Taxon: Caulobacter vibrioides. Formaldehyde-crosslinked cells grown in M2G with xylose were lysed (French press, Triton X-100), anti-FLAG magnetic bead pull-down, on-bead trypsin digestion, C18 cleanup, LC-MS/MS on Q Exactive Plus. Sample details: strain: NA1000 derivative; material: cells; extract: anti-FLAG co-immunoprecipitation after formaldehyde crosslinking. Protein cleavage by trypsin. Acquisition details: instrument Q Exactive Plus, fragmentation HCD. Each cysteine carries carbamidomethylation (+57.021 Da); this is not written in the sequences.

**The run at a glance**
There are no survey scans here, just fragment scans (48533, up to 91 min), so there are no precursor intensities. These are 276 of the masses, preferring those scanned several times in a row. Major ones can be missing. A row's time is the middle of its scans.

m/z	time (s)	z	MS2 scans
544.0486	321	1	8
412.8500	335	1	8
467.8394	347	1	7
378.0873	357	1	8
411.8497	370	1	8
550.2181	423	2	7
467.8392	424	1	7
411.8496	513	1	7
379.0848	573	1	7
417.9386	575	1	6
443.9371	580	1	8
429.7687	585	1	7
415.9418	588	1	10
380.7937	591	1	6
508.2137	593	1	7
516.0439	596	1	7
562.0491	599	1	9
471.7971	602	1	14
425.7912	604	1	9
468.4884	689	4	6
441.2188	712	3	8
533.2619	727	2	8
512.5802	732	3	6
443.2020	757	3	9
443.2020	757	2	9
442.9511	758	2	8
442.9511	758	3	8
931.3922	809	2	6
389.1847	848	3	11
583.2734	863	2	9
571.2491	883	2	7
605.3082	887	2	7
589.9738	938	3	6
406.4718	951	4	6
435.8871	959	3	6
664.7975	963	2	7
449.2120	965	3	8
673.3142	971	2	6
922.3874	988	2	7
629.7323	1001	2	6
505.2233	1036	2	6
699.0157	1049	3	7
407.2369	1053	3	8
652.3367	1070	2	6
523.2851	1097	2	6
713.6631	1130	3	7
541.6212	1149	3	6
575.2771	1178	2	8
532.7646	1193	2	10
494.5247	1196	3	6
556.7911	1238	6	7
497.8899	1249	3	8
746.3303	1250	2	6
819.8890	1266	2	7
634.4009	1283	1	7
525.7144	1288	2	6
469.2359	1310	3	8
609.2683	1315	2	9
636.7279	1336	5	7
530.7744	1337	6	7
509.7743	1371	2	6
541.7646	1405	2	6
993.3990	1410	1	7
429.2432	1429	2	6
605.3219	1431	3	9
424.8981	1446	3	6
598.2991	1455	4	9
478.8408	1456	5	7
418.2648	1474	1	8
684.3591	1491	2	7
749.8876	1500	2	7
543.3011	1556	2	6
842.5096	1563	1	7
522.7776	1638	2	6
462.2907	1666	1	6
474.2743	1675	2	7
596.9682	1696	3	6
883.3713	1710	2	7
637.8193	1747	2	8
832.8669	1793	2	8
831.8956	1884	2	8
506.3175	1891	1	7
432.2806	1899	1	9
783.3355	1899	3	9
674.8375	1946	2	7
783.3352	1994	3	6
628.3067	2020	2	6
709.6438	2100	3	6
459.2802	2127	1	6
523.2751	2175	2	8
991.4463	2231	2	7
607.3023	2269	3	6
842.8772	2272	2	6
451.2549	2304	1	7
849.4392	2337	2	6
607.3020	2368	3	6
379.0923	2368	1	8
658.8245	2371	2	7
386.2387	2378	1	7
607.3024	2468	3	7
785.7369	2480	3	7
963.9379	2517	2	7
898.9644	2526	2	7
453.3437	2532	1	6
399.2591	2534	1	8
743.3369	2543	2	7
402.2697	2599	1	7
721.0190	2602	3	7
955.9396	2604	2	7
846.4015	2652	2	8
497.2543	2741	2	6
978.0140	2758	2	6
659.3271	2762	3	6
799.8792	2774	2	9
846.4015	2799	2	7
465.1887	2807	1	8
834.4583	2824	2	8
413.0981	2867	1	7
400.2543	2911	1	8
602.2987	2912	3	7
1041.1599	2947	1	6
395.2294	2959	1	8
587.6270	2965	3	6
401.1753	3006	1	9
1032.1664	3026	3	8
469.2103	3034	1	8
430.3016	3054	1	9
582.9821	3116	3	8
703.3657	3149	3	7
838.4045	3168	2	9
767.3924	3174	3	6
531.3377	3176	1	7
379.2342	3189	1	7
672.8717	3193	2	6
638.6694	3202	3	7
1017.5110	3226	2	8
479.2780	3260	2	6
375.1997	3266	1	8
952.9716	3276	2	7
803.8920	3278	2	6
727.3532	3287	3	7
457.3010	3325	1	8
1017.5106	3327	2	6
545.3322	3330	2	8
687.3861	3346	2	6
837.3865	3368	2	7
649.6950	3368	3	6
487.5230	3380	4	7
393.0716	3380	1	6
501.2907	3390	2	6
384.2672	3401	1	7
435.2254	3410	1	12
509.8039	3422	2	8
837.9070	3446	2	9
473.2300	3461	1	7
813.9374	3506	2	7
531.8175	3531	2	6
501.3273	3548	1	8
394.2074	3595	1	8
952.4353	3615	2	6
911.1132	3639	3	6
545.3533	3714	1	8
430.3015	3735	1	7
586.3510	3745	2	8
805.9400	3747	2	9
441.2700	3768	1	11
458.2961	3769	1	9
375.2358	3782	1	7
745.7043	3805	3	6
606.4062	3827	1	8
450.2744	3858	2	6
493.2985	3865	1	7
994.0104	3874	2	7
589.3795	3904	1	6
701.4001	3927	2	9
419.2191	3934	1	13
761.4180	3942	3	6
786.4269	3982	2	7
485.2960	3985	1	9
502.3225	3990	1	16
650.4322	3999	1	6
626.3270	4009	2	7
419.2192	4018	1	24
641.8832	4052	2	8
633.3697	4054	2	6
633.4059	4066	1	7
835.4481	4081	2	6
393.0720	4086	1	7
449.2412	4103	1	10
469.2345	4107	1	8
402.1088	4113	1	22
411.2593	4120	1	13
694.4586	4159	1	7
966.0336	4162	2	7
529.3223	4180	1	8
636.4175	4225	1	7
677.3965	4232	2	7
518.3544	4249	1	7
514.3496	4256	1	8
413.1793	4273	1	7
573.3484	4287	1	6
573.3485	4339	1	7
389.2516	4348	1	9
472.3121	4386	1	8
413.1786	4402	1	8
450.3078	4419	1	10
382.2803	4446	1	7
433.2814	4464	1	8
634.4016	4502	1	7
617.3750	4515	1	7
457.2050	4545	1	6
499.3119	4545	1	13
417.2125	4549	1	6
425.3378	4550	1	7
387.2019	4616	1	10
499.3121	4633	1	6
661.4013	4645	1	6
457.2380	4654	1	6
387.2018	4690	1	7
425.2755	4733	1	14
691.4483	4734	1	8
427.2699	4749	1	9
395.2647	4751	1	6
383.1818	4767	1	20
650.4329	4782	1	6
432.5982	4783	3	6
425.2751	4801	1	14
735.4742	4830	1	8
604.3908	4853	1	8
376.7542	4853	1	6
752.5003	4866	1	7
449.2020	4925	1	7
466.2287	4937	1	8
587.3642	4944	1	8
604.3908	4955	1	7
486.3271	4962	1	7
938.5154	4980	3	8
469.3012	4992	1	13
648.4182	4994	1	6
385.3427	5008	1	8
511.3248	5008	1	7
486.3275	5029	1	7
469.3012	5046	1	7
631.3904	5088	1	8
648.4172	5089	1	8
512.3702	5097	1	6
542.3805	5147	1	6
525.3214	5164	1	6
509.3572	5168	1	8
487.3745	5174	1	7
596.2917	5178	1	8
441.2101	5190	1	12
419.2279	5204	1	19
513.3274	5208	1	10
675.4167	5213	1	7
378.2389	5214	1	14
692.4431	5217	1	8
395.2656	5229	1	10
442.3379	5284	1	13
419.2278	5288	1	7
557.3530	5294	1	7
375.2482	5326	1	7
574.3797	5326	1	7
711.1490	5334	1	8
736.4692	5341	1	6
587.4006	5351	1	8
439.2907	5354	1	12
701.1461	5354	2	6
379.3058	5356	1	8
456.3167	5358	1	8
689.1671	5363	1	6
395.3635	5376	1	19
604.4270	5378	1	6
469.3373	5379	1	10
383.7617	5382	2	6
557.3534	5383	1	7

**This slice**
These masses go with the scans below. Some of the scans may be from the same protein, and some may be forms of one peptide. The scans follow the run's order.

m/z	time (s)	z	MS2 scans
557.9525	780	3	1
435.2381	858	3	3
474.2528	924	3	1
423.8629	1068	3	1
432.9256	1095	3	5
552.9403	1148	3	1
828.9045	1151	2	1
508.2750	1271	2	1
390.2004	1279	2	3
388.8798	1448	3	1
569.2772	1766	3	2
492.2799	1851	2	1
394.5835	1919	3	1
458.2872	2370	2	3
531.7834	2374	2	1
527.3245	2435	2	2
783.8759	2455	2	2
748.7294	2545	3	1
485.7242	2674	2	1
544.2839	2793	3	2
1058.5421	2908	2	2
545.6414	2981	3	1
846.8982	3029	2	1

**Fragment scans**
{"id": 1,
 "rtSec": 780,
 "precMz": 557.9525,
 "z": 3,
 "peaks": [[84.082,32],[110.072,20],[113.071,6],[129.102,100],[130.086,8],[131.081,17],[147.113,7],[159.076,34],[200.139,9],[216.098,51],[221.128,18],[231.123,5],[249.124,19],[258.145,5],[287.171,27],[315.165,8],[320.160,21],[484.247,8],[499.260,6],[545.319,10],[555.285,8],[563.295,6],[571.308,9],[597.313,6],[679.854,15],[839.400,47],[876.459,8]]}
Putative peptide: unassigned

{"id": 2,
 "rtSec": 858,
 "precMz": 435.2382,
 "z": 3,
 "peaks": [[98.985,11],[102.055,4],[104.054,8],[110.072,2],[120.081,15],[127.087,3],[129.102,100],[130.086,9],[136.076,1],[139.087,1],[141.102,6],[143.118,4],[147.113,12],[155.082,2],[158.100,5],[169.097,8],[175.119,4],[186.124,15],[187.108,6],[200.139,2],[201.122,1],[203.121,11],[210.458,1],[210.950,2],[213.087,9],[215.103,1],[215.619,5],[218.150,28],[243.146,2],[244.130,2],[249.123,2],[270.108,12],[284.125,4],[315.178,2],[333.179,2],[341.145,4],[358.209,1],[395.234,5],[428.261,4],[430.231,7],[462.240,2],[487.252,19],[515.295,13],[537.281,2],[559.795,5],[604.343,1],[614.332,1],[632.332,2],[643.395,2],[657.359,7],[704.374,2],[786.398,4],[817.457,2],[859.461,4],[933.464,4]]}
Putative peptide: GKGKFEGLGPDAK
P(correct): 99%
Source protein: Succinate--CoA ligase [ADP-forming] subunit beta (sucC, B8GYZ1)
What each peak is: 129.10 [y1-H2O] | 218.15 [y2] | 487.25 [y5] | 186.12 [b2] | 120.08 [immonium F] | 270.11 [internal GPD] | 147.11 [y1] | 130.09 [y1-NH3] | 169.10 [b2-NH3] | 657.36 [y7] | 430.23 [y4] | 559.80 [y11^2] | 215.62 [y4^2] | 933.46 [y9] | 341.15 [internal GPDA] | 786.40 [y8] | 284.13 [internal PDA] | 102.06 [immonium E] | 244.13 [y5^2] | 333.18 [y3] | 817.46 [b8] | 200.14 [y2-H2O] | 243.15 [b3] | 315.18 [b6-H2O^2] | 704.37 [b7] | 201.12 [y2-NH3]

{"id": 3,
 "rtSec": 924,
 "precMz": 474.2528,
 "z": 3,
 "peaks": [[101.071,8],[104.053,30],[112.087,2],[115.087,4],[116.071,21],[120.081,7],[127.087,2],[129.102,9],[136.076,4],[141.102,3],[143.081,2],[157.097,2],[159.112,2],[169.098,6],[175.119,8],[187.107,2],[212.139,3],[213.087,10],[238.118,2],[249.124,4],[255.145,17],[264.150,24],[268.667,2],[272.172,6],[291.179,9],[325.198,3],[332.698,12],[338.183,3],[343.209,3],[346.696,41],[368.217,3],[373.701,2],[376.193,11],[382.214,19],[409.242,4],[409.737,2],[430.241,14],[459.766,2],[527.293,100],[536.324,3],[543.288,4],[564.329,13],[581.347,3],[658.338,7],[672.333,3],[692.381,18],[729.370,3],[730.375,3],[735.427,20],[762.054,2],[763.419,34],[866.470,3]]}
Putative peptide: PARPAAQAMPSAPR
P(correct): 90%
What each peak is: 527.29 [y5] | 346.70 [b7^2] | 763.42 [b8] | 104.05 [immonium M] | 264.15 [y5^2] | 735.43 [a8] | 382.21 [b8^2] | 692.38 [b7] | 255.15 [y2-NH3] | 430.24 [y4] | 564.33 [b6] | 175.12 [y1] | 101.07 [immonium Q] | 658.34 [y6] | 272.17 [y2] | 169.10 [b2] | 115.09 [internal AA-CO] | 729.37 [y7] | 325.20 [b3] | 141.10 [a2] | 338.18 [b7-NH3^2] | 343.21 [y3] | 143.08 [internal AA] | 373.70 [b8-NH3^2] | 112.09 [immonium R-NH3]

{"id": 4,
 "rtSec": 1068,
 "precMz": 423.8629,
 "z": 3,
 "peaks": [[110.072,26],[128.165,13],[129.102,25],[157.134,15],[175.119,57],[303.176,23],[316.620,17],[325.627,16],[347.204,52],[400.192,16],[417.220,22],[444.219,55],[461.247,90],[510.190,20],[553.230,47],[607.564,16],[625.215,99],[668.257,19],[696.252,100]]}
Putative peptide: unknown

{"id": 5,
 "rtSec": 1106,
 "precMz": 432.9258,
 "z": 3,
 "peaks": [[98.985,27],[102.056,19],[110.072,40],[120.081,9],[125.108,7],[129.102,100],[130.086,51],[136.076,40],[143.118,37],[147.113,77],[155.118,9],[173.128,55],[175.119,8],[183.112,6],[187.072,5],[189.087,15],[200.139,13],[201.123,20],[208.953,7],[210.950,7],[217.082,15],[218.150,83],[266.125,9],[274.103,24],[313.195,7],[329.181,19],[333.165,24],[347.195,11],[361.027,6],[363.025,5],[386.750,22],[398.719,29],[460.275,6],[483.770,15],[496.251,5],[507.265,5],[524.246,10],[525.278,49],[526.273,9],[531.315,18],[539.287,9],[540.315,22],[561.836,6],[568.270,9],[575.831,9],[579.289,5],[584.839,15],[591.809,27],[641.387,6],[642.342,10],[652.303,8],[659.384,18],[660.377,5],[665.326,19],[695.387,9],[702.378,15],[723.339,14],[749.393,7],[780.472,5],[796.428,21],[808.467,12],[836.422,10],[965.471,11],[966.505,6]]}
Putative peptide: unassigned
A peptide near this m/z would explain some peaks: LSEGLHQAIEAK [z=3] - 147.11 [y1] | 201.12 [b2] | 218.15 [y2] | 347.20 [y3] | 460.28 [y4] | 531.32 [y5] | 796.43 [y7] | 836.42 [b8]

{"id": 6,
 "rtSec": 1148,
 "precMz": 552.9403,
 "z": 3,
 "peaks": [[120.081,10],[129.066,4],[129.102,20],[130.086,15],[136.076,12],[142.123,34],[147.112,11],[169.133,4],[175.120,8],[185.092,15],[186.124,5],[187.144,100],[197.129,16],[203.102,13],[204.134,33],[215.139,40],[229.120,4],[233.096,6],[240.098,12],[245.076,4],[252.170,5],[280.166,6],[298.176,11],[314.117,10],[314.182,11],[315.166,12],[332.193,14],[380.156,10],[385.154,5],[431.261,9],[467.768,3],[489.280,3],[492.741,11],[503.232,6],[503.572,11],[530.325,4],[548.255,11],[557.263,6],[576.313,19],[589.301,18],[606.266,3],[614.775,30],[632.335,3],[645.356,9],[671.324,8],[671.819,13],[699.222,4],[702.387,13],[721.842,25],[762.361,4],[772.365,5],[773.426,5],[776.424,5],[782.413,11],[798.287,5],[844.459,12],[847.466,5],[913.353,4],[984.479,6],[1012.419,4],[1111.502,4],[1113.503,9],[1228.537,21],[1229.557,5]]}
Putative peptide: ITTIDESDHDVVQGK
P(correct): 99%
Source protein: Inositol-1-monophosphatase (suhB, Q9A3D5)
What each peak is: 187.14 [a2] | 215.14 [b2] | 204.13 [y2] | 614.78 [y11^2] | 721.84 [y13^2] | 1228.54 [y11] | 129.10 [y1-H2O] | 197.13 [b2-H2O] | 130.09 [y1-NH3] | 185.09 [internal TT-H2O] | 332.19 [y3] | 203.10 [internal TT] | 315.17 [y3-NH3] | 782.41 [y7] | 298.18 [b3-H2O] | 314.18 [y3-H2O] | 147.11 [y1] | 548.26 [y10-H2O^2] | 492.74 [y9^2] | 645.36 [y6] | 431.26 [y4] | 671.32 [y12^2] | 984.48 [y9] | 557.26 [y10^2] | 772.37 [y14^2] | 186.12 [y2-H2O] | 530.33 [y5] | 245.08 [internal DE] | 229.12 [internal ID] | 606.27 [y11-NH3^2]
Further peaks fit a co-eluting peptide: EQASLSGSIGR [z=2] - 175.12 [y1] | 489.28 [y5] | 576.31 [y6] | 776.42 [y8] | 847.47 [y9]

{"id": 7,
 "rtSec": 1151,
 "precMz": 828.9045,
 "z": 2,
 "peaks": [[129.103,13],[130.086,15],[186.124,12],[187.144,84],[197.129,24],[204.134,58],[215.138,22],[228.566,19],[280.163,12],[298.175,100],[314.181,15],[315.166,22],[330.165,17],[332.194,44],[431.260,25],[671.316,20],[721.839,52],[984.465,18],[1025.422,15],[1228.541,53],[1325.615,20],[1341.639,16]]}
Same neutral mass as scan 6, in a different charge state and at about the same time. The peaks in common include scan 6's b2, y2, y3, y4, y9, y11, y12^2 and y13^2.
Putative peptide: ITTIDESDHDVVQGK
P(correct): 99%
Source protein: Inositol-1-monophosphatase (suhB, Q9A3D5)
What each peak is: 298.18 [b3-H2O] | 187.14 [a2] | 204.13 [y2] | 1228.54 [y11] | 721.84 [y13^2] | 332.19 [y3] | 431.26 [y4] | 197.13 [b2-H2O] | 215.14 [b2] | 315.17 [y3-NH3] | 671.32 [y12^2] | 1325.62 [b12] | 984.47 [y9] | 330.17 [internal TID] | 130.09 [y1-NH3] | 314.18 [y3-H2O] | 129.10 [y1-H2O] | 186.12 [y2-H2O]

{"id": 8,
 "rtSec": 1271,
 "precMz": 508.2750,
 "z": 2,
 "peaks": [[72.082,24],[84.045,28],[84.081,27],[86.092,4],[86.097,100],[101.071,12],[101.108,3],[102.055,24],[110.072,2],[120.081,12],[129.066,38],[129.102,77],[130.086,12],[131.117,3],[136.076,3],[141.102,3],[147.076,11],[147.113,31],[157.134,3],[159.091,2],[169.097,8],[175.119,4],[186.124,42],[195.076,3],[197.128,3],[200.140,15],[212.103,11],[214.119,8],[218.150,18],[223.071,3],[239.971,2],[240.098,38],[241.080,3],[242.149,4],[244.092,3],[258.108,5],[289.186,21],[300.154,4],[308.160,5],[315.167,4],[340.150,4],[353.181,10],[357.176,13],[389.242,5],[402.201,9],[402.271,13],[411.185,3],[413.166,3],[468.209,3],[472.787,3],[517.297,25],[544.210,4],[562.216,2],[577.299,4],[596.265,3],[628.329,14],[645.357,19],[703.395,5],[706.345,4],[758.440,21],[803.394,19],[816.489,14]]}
Putative peptide: EQLQDLAAK
P(correct): 99%
Source protein: Arsenate reductase (CCNA_01571, A0A0H3C8A8)
What each peak is: 86.10 [immonium L/I] | 129.10 [y1-H2O] | 240.10 [b2-H2O] | 147.11 [y1] | 84.05 [immonium E-H2O] | 84.08 [immonium K-NH3] | 517.30 [y5] | 102.06 [a1] | 758.44 [y7] | 289.19 [y3] | 645.36 [y6] | 218.15 [y2] | 200.14 [y2-H2O] | 628.33 [y6-NH3] | 357.18 [internal LQD] | 402.27 [y4] | 130.09 [y1-NH3] | 101.07 [immonium Q] | 353.18 [b3-H2O] | 258.11 [b2] | 300.15 [internal DLA] | 242.15 [internal QL] | 241.08 [b2-NH3] | 244.09 [internal QD] | 101.11 [immonium K] | 596.27 [b5-H2O]

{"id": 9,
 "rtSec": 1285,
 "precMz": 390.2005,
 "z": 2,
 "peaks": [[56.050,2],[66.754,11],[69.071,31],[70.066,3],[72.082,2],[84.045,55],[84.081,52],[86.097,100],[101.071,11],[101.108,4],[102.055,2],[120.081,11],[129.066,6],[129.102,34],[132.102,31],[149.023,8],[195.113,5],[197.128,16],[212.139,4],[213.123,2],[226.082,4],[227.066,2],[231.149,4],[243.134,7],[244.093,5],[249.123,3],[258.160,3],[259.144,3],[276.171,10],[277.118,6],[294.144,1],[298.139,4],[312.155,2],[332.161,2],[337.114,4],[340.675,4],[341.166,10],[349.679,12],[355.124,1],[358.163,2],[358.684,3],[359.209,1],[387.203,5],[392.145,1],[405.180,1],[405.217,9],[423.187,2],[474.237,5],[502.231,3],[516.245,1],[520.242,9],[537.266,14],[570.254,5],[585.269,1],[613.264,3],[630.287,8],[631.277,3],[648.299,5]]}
Putative peptide: AGLFEDK
P(correct): 25%
Source protein: Glucan 1,4-beta-glucosidase (celD, A0A0H3C9L1), if the peptide is right
What each peak is: 86.10 [immonium L/I] | 84.05 [immonium E-H2O] | 84.08 [immonium K-NH3] | 129.10 [y1-H2O] | 101.07 [a2] | 120.08 [immonium F] | 520.24 [y4-H2O] | 129.07 [b2] | 101.11 [immonium K] | 102.06 [immonium E] | 392.15 [internal FED]

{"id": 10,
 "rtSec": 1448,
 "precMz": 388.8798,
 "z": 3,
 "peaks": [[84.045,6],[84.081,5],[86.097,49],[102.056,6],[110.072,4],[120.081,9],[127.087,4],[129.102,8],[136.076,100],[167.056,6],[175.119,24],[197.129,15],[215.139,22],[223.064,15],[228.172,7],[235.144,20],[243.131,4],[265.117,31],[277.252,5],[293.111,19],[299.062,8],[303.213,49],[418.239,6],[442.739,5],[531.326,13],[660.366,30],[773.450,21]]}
Putative peptide: VYEIEIDKR
P(correct): 99%
Source protein: Glutamate racemase (murI, A0A0H3CCL4)
What each peak is: 136.08 [immonium Y] | 86.10 [immonium L/I] | 303.21 [y2] | 265.12 [internal YE-CO] | 660.37 [y5] | 175.12 [y1] | 215.14 [internal EI-CO] | 773.45 [y6] | 235.14 [a2] | 293.11 [internal YE] | 531.33 [y4] | 84.05 [immonium E-H2O] | 418.24 [y3] | 102.06 [immonium E] | 84.08 [immonium K-NH3] | 243.13 [internal EI]

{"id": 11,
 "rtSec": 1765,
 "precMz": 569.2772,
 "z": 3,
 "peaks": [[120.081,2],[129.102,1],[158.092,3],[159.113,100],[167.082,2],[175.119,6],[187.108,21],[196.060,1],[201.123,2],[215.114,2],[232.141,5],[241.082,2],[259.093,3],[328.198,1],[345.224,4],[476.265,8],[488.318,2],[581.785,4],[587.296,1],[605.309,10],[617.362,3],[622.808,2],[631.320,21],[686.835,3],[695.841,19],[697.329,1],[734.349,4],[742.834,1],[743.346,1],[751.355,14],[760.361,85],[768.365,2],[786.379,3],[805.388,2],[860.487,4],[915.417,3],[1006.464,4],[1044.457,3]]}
Putative peptide: SVEEVRSNAEEMLGR
P(correct): 99%
Source protein: Succinate--CoA ligase [ADP-forming] subunit beta (sucC, B8GYZ1)
What each peak is: 159.11 [a2] | 760.36 [y13^2] | 631.32 [y11^2] | 187.11 [b2] | 695.84 [y12^2] | 751.36 [y13-H2O^2] | 605.31 [y5] | 476.27 [y4] | 175.12 [y1] | 232.14 [y2] | 345.22 [y3] | 1006.46 [y9] | 581.79 [y10^2] | 734.35 [y6] | 259.09 [internal EE] | 158.09 [y1-NH3] | 686.84 [y12-H2O^2] | 215.11 [y2-NH3] | 241.08 [internal EE-H2O] | 622.81 [y11-NH3^2] | 805.39 [y7] | 328.20 [y3-NH3] | 587.30 [y5-H2O]

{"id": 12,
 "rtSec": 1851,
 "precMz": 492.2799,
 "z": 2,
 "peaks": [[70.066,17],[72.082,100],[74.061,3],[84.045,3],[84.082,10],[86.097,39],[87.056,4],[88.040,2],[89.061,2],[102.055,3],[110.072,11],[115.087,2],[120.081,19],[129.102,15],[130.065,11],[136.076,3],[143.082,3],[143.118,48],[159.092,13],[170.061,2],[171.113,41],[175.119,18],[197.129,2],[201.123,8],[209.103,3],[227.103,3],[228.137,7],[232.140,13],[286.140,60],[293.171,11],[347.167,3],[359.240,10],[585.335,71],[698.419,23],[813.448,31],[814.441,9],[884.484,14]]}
Putative peptide: VADLPEAIR
P(correct): 99%
Source protein: UDP-2,3-diacylglucosamine pyrophosphatase LpxI (lpxI, Q9A716)
What each peak is: 72.08 [immonium V] | 585.34 [y5] | 286.14 [b3] | 143.12 [a2] | 171.11 [b2] | 86.10 [immonium L/I] | 813.45 [y7] | 698.42 [y6] | 175.12 [y1] | 70.07 [immonium P] | 884.48 [y8] | 293.17 [y5^2] | 359.24 [y3] | 102.06 [immonium E] | 227.10 [internal PE] | 84.05 [immonium E-H2O] | 88.04 [immonium D]

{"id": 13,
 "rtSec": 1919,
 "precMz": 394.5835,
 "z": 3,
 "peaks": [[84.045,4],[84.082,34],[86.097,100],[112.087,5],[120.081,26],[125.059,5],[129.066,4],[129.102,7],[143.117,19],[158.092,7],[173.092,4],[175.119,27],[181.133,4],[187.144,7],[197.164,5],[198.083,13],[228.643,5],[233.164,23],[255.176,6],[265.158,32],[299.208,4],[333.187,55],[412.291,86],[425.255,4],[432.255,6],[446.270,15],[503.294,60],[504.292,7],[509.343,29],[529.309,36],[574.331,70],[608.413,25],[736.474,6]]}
Putative peptide: KAVLPVAGLGTR
P(correct): 99%
Source protein: UTP--glucose-1-phosphate uridylyltransferase (CCNA_03752, A0A0H3CCD6)
What each peak is: 86.10 [immonium L/I] | 412.29 [b4] | 574.33 [y6] | 503.29 [y5] | 333.19 [y3] | 84.08 [immonium K-NH3] | 509.34 [b5] | 175.12 [y1] | 608.41 [b6] | 446.27 [y4] | 158.09 [y1-NH3] | 736.47 [b8] | 255.18 [b5^2] | 112.09 [immonium R-NH3] | 299.21 [b3] | 129.07 [internal AG]

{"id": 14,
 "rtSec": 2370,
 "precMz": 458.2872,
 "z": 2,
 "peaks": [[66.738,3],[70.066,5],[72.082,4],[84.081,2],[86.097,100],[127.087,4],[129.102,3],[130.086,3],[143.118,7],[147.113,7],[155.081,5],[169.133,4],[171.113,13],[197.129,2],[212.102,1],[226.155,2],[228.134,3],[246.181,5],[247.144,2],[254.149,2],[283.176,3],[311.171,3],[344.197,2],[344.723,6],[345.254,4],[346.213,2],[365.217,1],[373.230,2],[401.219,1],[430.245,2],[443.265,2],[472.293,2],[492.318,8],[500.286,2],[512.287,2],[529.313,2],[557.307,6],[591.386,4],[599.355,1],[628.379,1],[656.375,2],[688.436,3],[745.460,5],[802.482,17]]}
Putative peptide: LGGPVFVVK
P(correct): 99%
Source protein: Succinate--CoA ligase [ADP-forming] subunit beta (sucC, B8GYZ1)
What each peak is: 86.10 [immonium L/I] | 802.48 [y8] | 171.11 [b2] | 492.32 [y4] | 147.11 [y1] | 143.12 [a2] | 344.72 [y6^2] | 246.18 [y2] | 745.46 [y7] | 155.08 [internal GP] | 70.07 [immonium P] | 345.25 [y3] | 127.09 [internal GP-CO] | 591.39 [y5] | 72.08 [immonium V] | 169.13 [internal PV-CO] | 130.09 [y1-NH3] | 228.13 [b3] | 129.10 [y1-H2O] | 311.17 [internal GGPV] | 688.44 [y6] | 344.20 [internal PVF] | 254.15 [internal GPV] | 247.14 [internal VF] | 197.13 [internal PV] | 443.27 [internal PVFV] | 373.23 [y7^2] | 84.08 [immonium K-NH3] | 346.21 [internal VFV] | 401.22 [internal GPVF] | 212.10 [internal GGP]

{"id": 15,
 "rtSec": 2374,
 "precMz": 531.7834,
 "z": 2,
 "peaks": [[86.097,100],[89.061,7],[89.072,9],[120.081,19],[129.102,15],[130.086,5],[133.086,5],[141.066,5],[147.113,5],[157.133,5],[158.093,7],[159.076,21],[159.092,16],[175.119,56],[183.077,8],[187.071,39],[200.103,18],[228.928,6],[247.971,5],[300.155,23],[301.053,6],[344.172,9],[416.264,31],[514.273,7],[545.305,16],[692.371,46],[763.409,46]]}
Putative peptide: GELAFEGALR
P(correct): 99%
Source protein: Phosphoserine phosphatase (CCNA_02182, A0A0H3C974)
What each peak is: 86.10 [immonium L/I] | 175.12 [y1] | 692.37 [y6] | 763.41 [y7] | 187.07 [b2] | 416.26 [y4] | 300.16 [b3] | 159.08 [a2] | 120.08 [immonium F] | 545.31 [y5] | 158.09 [y1-NH3]

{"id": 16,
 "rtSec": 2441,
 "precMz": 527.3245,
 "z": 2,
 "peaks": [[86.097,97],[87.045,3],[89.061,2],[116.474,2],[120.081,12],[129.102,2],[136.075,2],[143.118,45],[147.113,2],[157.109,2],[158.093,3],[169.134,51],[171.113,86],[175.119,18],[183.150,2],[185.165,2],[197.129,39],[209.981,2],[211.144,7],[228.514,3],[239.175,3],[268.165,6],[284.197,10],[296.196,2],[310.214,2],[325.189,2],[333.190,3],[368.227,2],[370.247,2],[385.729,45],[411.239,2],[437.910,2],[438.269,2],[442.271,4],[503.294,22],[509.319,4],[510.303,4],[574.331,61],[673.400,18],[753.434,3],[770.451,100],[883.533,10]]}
Against scan 13, the neutral mass is about 128.09 Da lighter. Recurring here: scan 13's y1, y3, y5 and y6. Moved by the same mass: scan 13's b3 to 171.11 (b2 here), b4 to 284.20 (b3 here).
Putative peptide: AVLPVAGLGTR
P(correct): 99%
Source protein: UTP--glucose-1-phosphate uridylyltransferase (CCNA_03752, A0A0H3CCD6)
What each peak is: 770.45 [y8] | 86.10 [immonium L/I] | 171.11 [b2] | 574.33 [y6] | 169.13 [internal PV-CO] | 385.73 [y8^2] | 143.12 [a2] | 197.13 [internal PV] | 503.29 [y5] | 673.40 [y7] | 175.12 [y1] | 883.53 [y9] | 284.20 [b3] | 211.14 [internal LP] | 268.17 [internal PVA] | 442.27 [y9^2] | 333.19 [y3] | 158.09 [y1-NH3] | 438.27 [internal PVAGL] | 325.19 [internal PVAG] | 157.11 [y1-H2O] | 310.21 [internal VLP] | 183.15 [internal LP-CO]

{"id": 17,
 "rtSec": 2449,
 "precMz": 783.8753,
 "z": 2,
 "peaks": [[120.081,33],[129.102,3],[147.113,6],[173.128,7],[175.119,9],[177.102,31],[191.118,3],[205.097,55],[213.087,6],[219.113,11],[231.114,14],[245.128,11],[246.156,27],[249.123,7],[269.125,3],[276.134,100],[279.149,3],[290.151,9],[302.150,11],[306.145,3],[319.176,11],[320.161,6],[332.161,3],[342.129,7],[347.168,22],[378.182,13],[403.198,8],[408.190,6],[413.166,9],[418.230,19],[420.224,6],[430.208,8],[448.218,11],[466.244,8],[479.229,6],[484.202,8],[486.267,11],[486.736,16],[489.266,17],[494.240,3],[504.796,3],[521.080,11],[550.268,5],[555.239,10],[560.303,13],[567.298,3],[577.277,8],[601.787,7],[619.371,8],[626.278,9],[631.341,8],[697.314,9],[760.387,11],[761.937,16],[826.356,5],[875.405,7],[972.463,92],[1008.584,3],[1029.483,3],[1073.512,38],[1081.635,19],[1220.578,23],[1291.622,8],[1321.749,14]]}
Putative peptide: GFAAFTPDEAAAAAEK
P(correct): 99%
Source protein: Succinate--CoA ligase [ADP-forming] subunit beta (sucC, B8GYZ1)
What each peak is: 276.13 [b3] | 972.46 [y10] | 205.10 [b2] | 1073.51 [y11] | 120.08 [immonium F] | 177.10 [a2] | 347.17 [b4] | 418.23 [y4] | 489.27 [y5] | 486.74 [y10^2] | 231.11 [internal FT-H2O] | 560.30 [y6] | 219.11 [internal FA] | 319.18 [a4] | 302.15 [internal AFT-H2O] | 760.39 [y8] | 555.24 [internal PDEAAA] | 413.17 [internal PDEA] | 290.15 [internal FAA] | 577.28 [b6-H2O] | 484.20 [internal PDEAA] | 631.34 [y7] | 466.24 [a5] | 1291.62 [y13] | 342.13 [internal PDE] | 875.41 [y9] | 249.12 [internal FT] | 601.79 [y12-H2O^2] | 147.11 [y1] | 213.09 [internal PD] | 320.16 [internal AFT] | 129.10 [y1-H2O] | 191.12 [internal FA-CO] | 494.24 [b5]
Further peaks fit a co-eluting peptide: TVERPAVIAAIAEAR [z=2] - 175.12 [y1] | 246.16 [y2] | 486.27 [b4] | 1008.58 [b10] | 1081.64 [y11] | 1321.75 [b13]

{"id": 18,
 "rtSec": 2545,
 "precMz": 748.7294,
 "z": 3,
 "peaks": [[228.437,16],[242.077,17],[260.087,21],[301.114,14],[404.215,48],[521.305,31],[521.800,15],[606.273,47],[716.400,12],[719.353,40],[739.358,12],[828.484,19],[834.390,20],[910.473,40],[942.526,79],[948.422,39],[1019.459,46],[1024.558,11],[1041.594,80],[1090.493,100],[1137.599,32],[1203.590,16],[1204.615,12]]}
Putative peptide: KIISESGLNVIAANDLSDGAEK
P(correct): 90%
Source protein: Succinate--CoA ligase [ADP-forming] subunit beta (sucC, B8GYZ1)
What each peak is: 1090.49 [y11] | 1041.59 [b10] | 942.53 [b9] | 404.22 [y4] | 606.27 [y6] | 1019.46 [y10] | 719.35 [y7] | 948.42 [y9] | 521.31 [b10^2] | 260.09 [internal SDG] | 834.39 [y8] | 828.48 [b8] | 242.08 [internal SDG-H2O] | 1203.59 [y12] | 301.11 [internal AND] | 1024.56 [b10-NH3]

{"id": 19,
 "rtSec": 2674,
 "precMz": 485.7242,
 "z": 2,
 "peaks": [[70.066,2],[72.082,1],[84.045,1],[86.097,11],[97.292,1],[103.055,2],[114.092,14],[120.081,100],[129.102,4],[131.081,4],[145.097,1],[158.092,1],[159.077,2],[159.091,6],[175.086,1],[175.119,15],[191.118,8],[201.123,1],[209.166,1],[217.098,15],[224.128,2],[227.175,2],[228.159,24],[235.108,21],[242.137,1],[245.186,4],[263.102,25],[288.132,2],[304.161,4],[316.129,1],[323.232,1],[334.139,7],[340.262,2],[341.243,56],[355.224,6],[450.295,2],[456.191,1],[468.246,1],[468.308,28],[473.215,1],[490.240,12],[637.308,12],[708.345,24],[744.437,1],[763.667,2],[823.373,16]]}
Putative peptide: FDAFWER
P(correct): 99%
Source protein: Inositol-1-monophosphatase (suhB, Q9A3D5)
What each peak is: 120.08 [immonium F] | 263.10 [b2] | 708.35 [y5] | 235.11 [a2] | 823.37 [y6] | 175.12 [y1] | 637.31 [y4] | 490.24 [y3] | 334.14 [b3] | 159.09 [immonium W] | 304.16 [y2] | 316.13 [b3-H2O] | 473.22 [y3-NH3] | 158.09 [y1-NH3] | 84.05 [immonium E-H2O]

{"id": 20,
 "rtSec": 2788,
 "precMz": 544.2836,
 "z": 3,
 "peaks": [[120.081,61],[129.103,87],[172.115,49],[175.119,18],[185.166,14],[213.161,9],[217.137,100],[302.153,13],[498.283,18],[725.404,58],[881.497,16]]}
Putative peptide: MIGVFDSGVGGLSVHR
P(correct): 90%
Source protein: Glutamate racemase (murI, A0A0H3CCL4)
What each peak is: 217.14 [a2] | 120.08 [immonium F] | 725.40 [y7] | 175.12 [y1] | 498.28 [y4] | 881.50 [y9] | 302.15 [b3]

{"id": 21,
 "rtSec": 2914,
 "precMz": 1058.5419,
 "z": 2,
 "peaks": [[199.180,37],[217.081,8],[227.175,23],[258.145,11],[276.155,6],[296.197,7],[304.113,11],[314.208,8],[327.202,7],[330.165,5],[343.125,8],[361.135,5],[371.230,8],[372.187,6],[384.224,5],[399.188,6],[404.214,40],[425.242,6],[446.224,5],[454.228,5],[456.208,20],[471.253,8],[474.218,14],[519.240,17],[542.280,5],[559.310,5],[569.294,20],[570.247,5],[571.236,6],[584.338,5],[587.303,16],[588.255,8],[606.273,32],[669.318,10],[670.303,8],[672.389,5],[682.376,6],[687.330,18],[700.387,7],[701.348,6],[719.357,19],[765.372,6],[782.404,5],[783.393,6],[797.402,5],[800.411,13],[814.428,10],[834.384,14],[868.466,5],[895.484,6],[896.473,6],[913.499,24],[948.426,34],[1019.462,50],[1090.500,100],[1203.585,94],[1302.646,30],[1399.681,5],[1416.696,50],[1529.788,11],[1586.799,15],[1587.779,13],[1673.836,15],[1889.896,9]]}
Relative to scan 18, the neutral mass is about 128.10 Da lighter. The peaks in common include scan 18's y4, y6, y7, y8, y9, y10, y11 and y12. Moved by the same mass: scan 18's b8 to 700.39 (b7 here), b9 to 814.43 (b8 here), b10 to 913.50 (b9 here).
Putative peptide: IISESGLNVIAANDLSDGAEK
P(correct): 99%
Source protein: Succinate--CoA ligase [ADP-forming] subunit beta (sucC, B8GYZ1)
What each peak is: 1090.50 [y11] | 1203.59 [y12] | 1416.70 [y14] | 1019.46 [y10] | 404.21 [y4] | 199.18 [a2] | 948.43 [y9] | 606.27 [y6] | 1302.65 [y13] | 913.50 [b9] | 227.18 [b2] | 569.29 [b6-H2O] | 719.36 [y7] | 519.24 [y5] | 587.30 [b6] | 1586.80 [y16] | 1673.84 [y17] | 834.38 [y8] | 258.15 [y2-H2O] | 304.11 [internal SES] | 1529.79 [y15] | 814.43 [b8] | 1889.90 [y19] | 217.08 [internal SE] | 314.21 [b3] | 700.39 [b7] | 327.20 [internal LNV] | 296.20 [b3-H2O] | 682.38 [b7-H2O] | 895.48 [b9-H2O] | 896.47 [b9-NH3] | 701.35 [y7-H2O] | 425.24 [b4-H2O] | 276.16 [y2] | 372.19 [internal SGLN] | 1399.68 [y14-NH3] | 797.40 [b8-NH3] | 559.31 [a6] | 361.14 [internal SESG] | 330.17 [y3-NH3] | 672.39 [a7] | 384.22 [internal GLNV]

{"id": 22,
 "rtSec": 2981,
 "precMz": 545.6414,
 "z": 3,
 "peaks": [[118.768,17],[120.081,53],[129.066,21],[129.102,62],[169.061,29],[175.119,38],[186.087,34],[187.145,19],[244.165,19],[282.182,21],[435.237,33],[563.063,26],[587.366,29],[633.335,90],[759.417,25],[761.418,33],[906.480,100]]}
Putative peptide: not identified

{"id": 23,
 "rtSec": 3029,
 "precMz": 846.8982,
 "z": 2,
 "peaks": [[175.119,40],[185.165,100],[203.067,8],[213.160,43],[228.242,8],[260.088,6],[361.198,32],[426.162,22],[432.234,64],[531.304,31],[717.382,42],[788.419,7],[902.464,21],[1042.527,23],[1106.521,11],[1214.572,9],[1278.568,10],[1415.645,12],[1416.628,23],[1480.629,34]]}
Putative peptide: no reliable match

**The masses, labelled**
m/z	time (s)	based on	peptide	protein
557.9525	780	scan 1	not assigned	-
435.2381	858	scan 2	GKGKFEGLGPDAK	sucC
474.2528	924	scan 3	PARPAAQAMPSAPR	-
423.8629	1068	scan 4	not assigned	-
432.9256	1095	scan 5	not assigned	-
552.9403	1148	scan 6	ITTIDESDHDVVQGK	suhB
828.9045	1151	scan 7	ITTIDESDHDVVQGK	suhB
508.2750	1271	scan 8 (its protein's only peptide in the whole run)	EQLQDLAAK	Arsenate reductase (A0A0H3C8A8) (rests on one peptide)
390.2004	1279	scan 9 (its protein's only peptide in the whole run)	AGLFEDK (only a guess)	celD, if the peptide is right (rests on one peptide)
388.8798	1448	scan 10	VYEIEIDKR	murI
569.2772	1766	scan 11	SVEEVRSNAEEMLGR	sucC
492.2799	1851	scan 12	VADLPEAIR	lpxI
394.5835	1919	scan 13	KAVLPVAGLGTR	UTP--glucose-1-phosphate uridylyltransferase (A0A0H3CCD6)
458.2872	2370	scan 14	LGGPVFVVK	sucC
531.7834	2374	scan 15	GELAFEGALR	Phosphoserine phosphatase (A0A0H3C974)
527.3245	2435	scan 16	AVLPVAGLGTR	UTP--glucose-1-phosphate uridylyltransferase (A0A0H3CCD6)
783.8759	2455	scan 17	GFAAFTPDEAAAAAEK	sucC
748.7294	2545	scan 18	KIISESGLNVIAANDLSDGAEK	sucC
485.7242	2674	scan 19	FDAFWER	suhB
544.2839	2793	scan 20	MIGVFDSGVGGLSVHR	murI
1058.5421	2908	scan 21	IISESGLNVIAANDLSDGAEK	sucC
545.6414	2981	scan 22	not assigned	-
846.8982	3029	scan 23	not assigned	-

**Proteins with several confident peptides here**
- Scans 2, 11, 14, 17, 18 and 21: 6 peptides of Succinate--CoA ligase [ADP-forming] subunit beta (sucC, B8GYZ1). These scans cover residues 22-46, 55-67, 75-89 and 369-390 of its 399 residues.
- Scans 6, 7 and 19: 2 peptides of Inositol-1-monophosphatase (suhB, Q9A3D5). These scans cover residues 195-201 and 222-236 of its 256 residues.
- Scans 10 and 20: 2 peptides of Glutamate racemase (murI, A0A0H3CCL4). These scans cover residues 1-16 and 144-152 of its 282 residues.
- Scans 13 and 16: 2 peptides of UTP--glucose-1-phosphate uridylyltransferase (CCNA_03752, A0A0H3CCD6). These scans cover residues 13-24 of its 298 residues.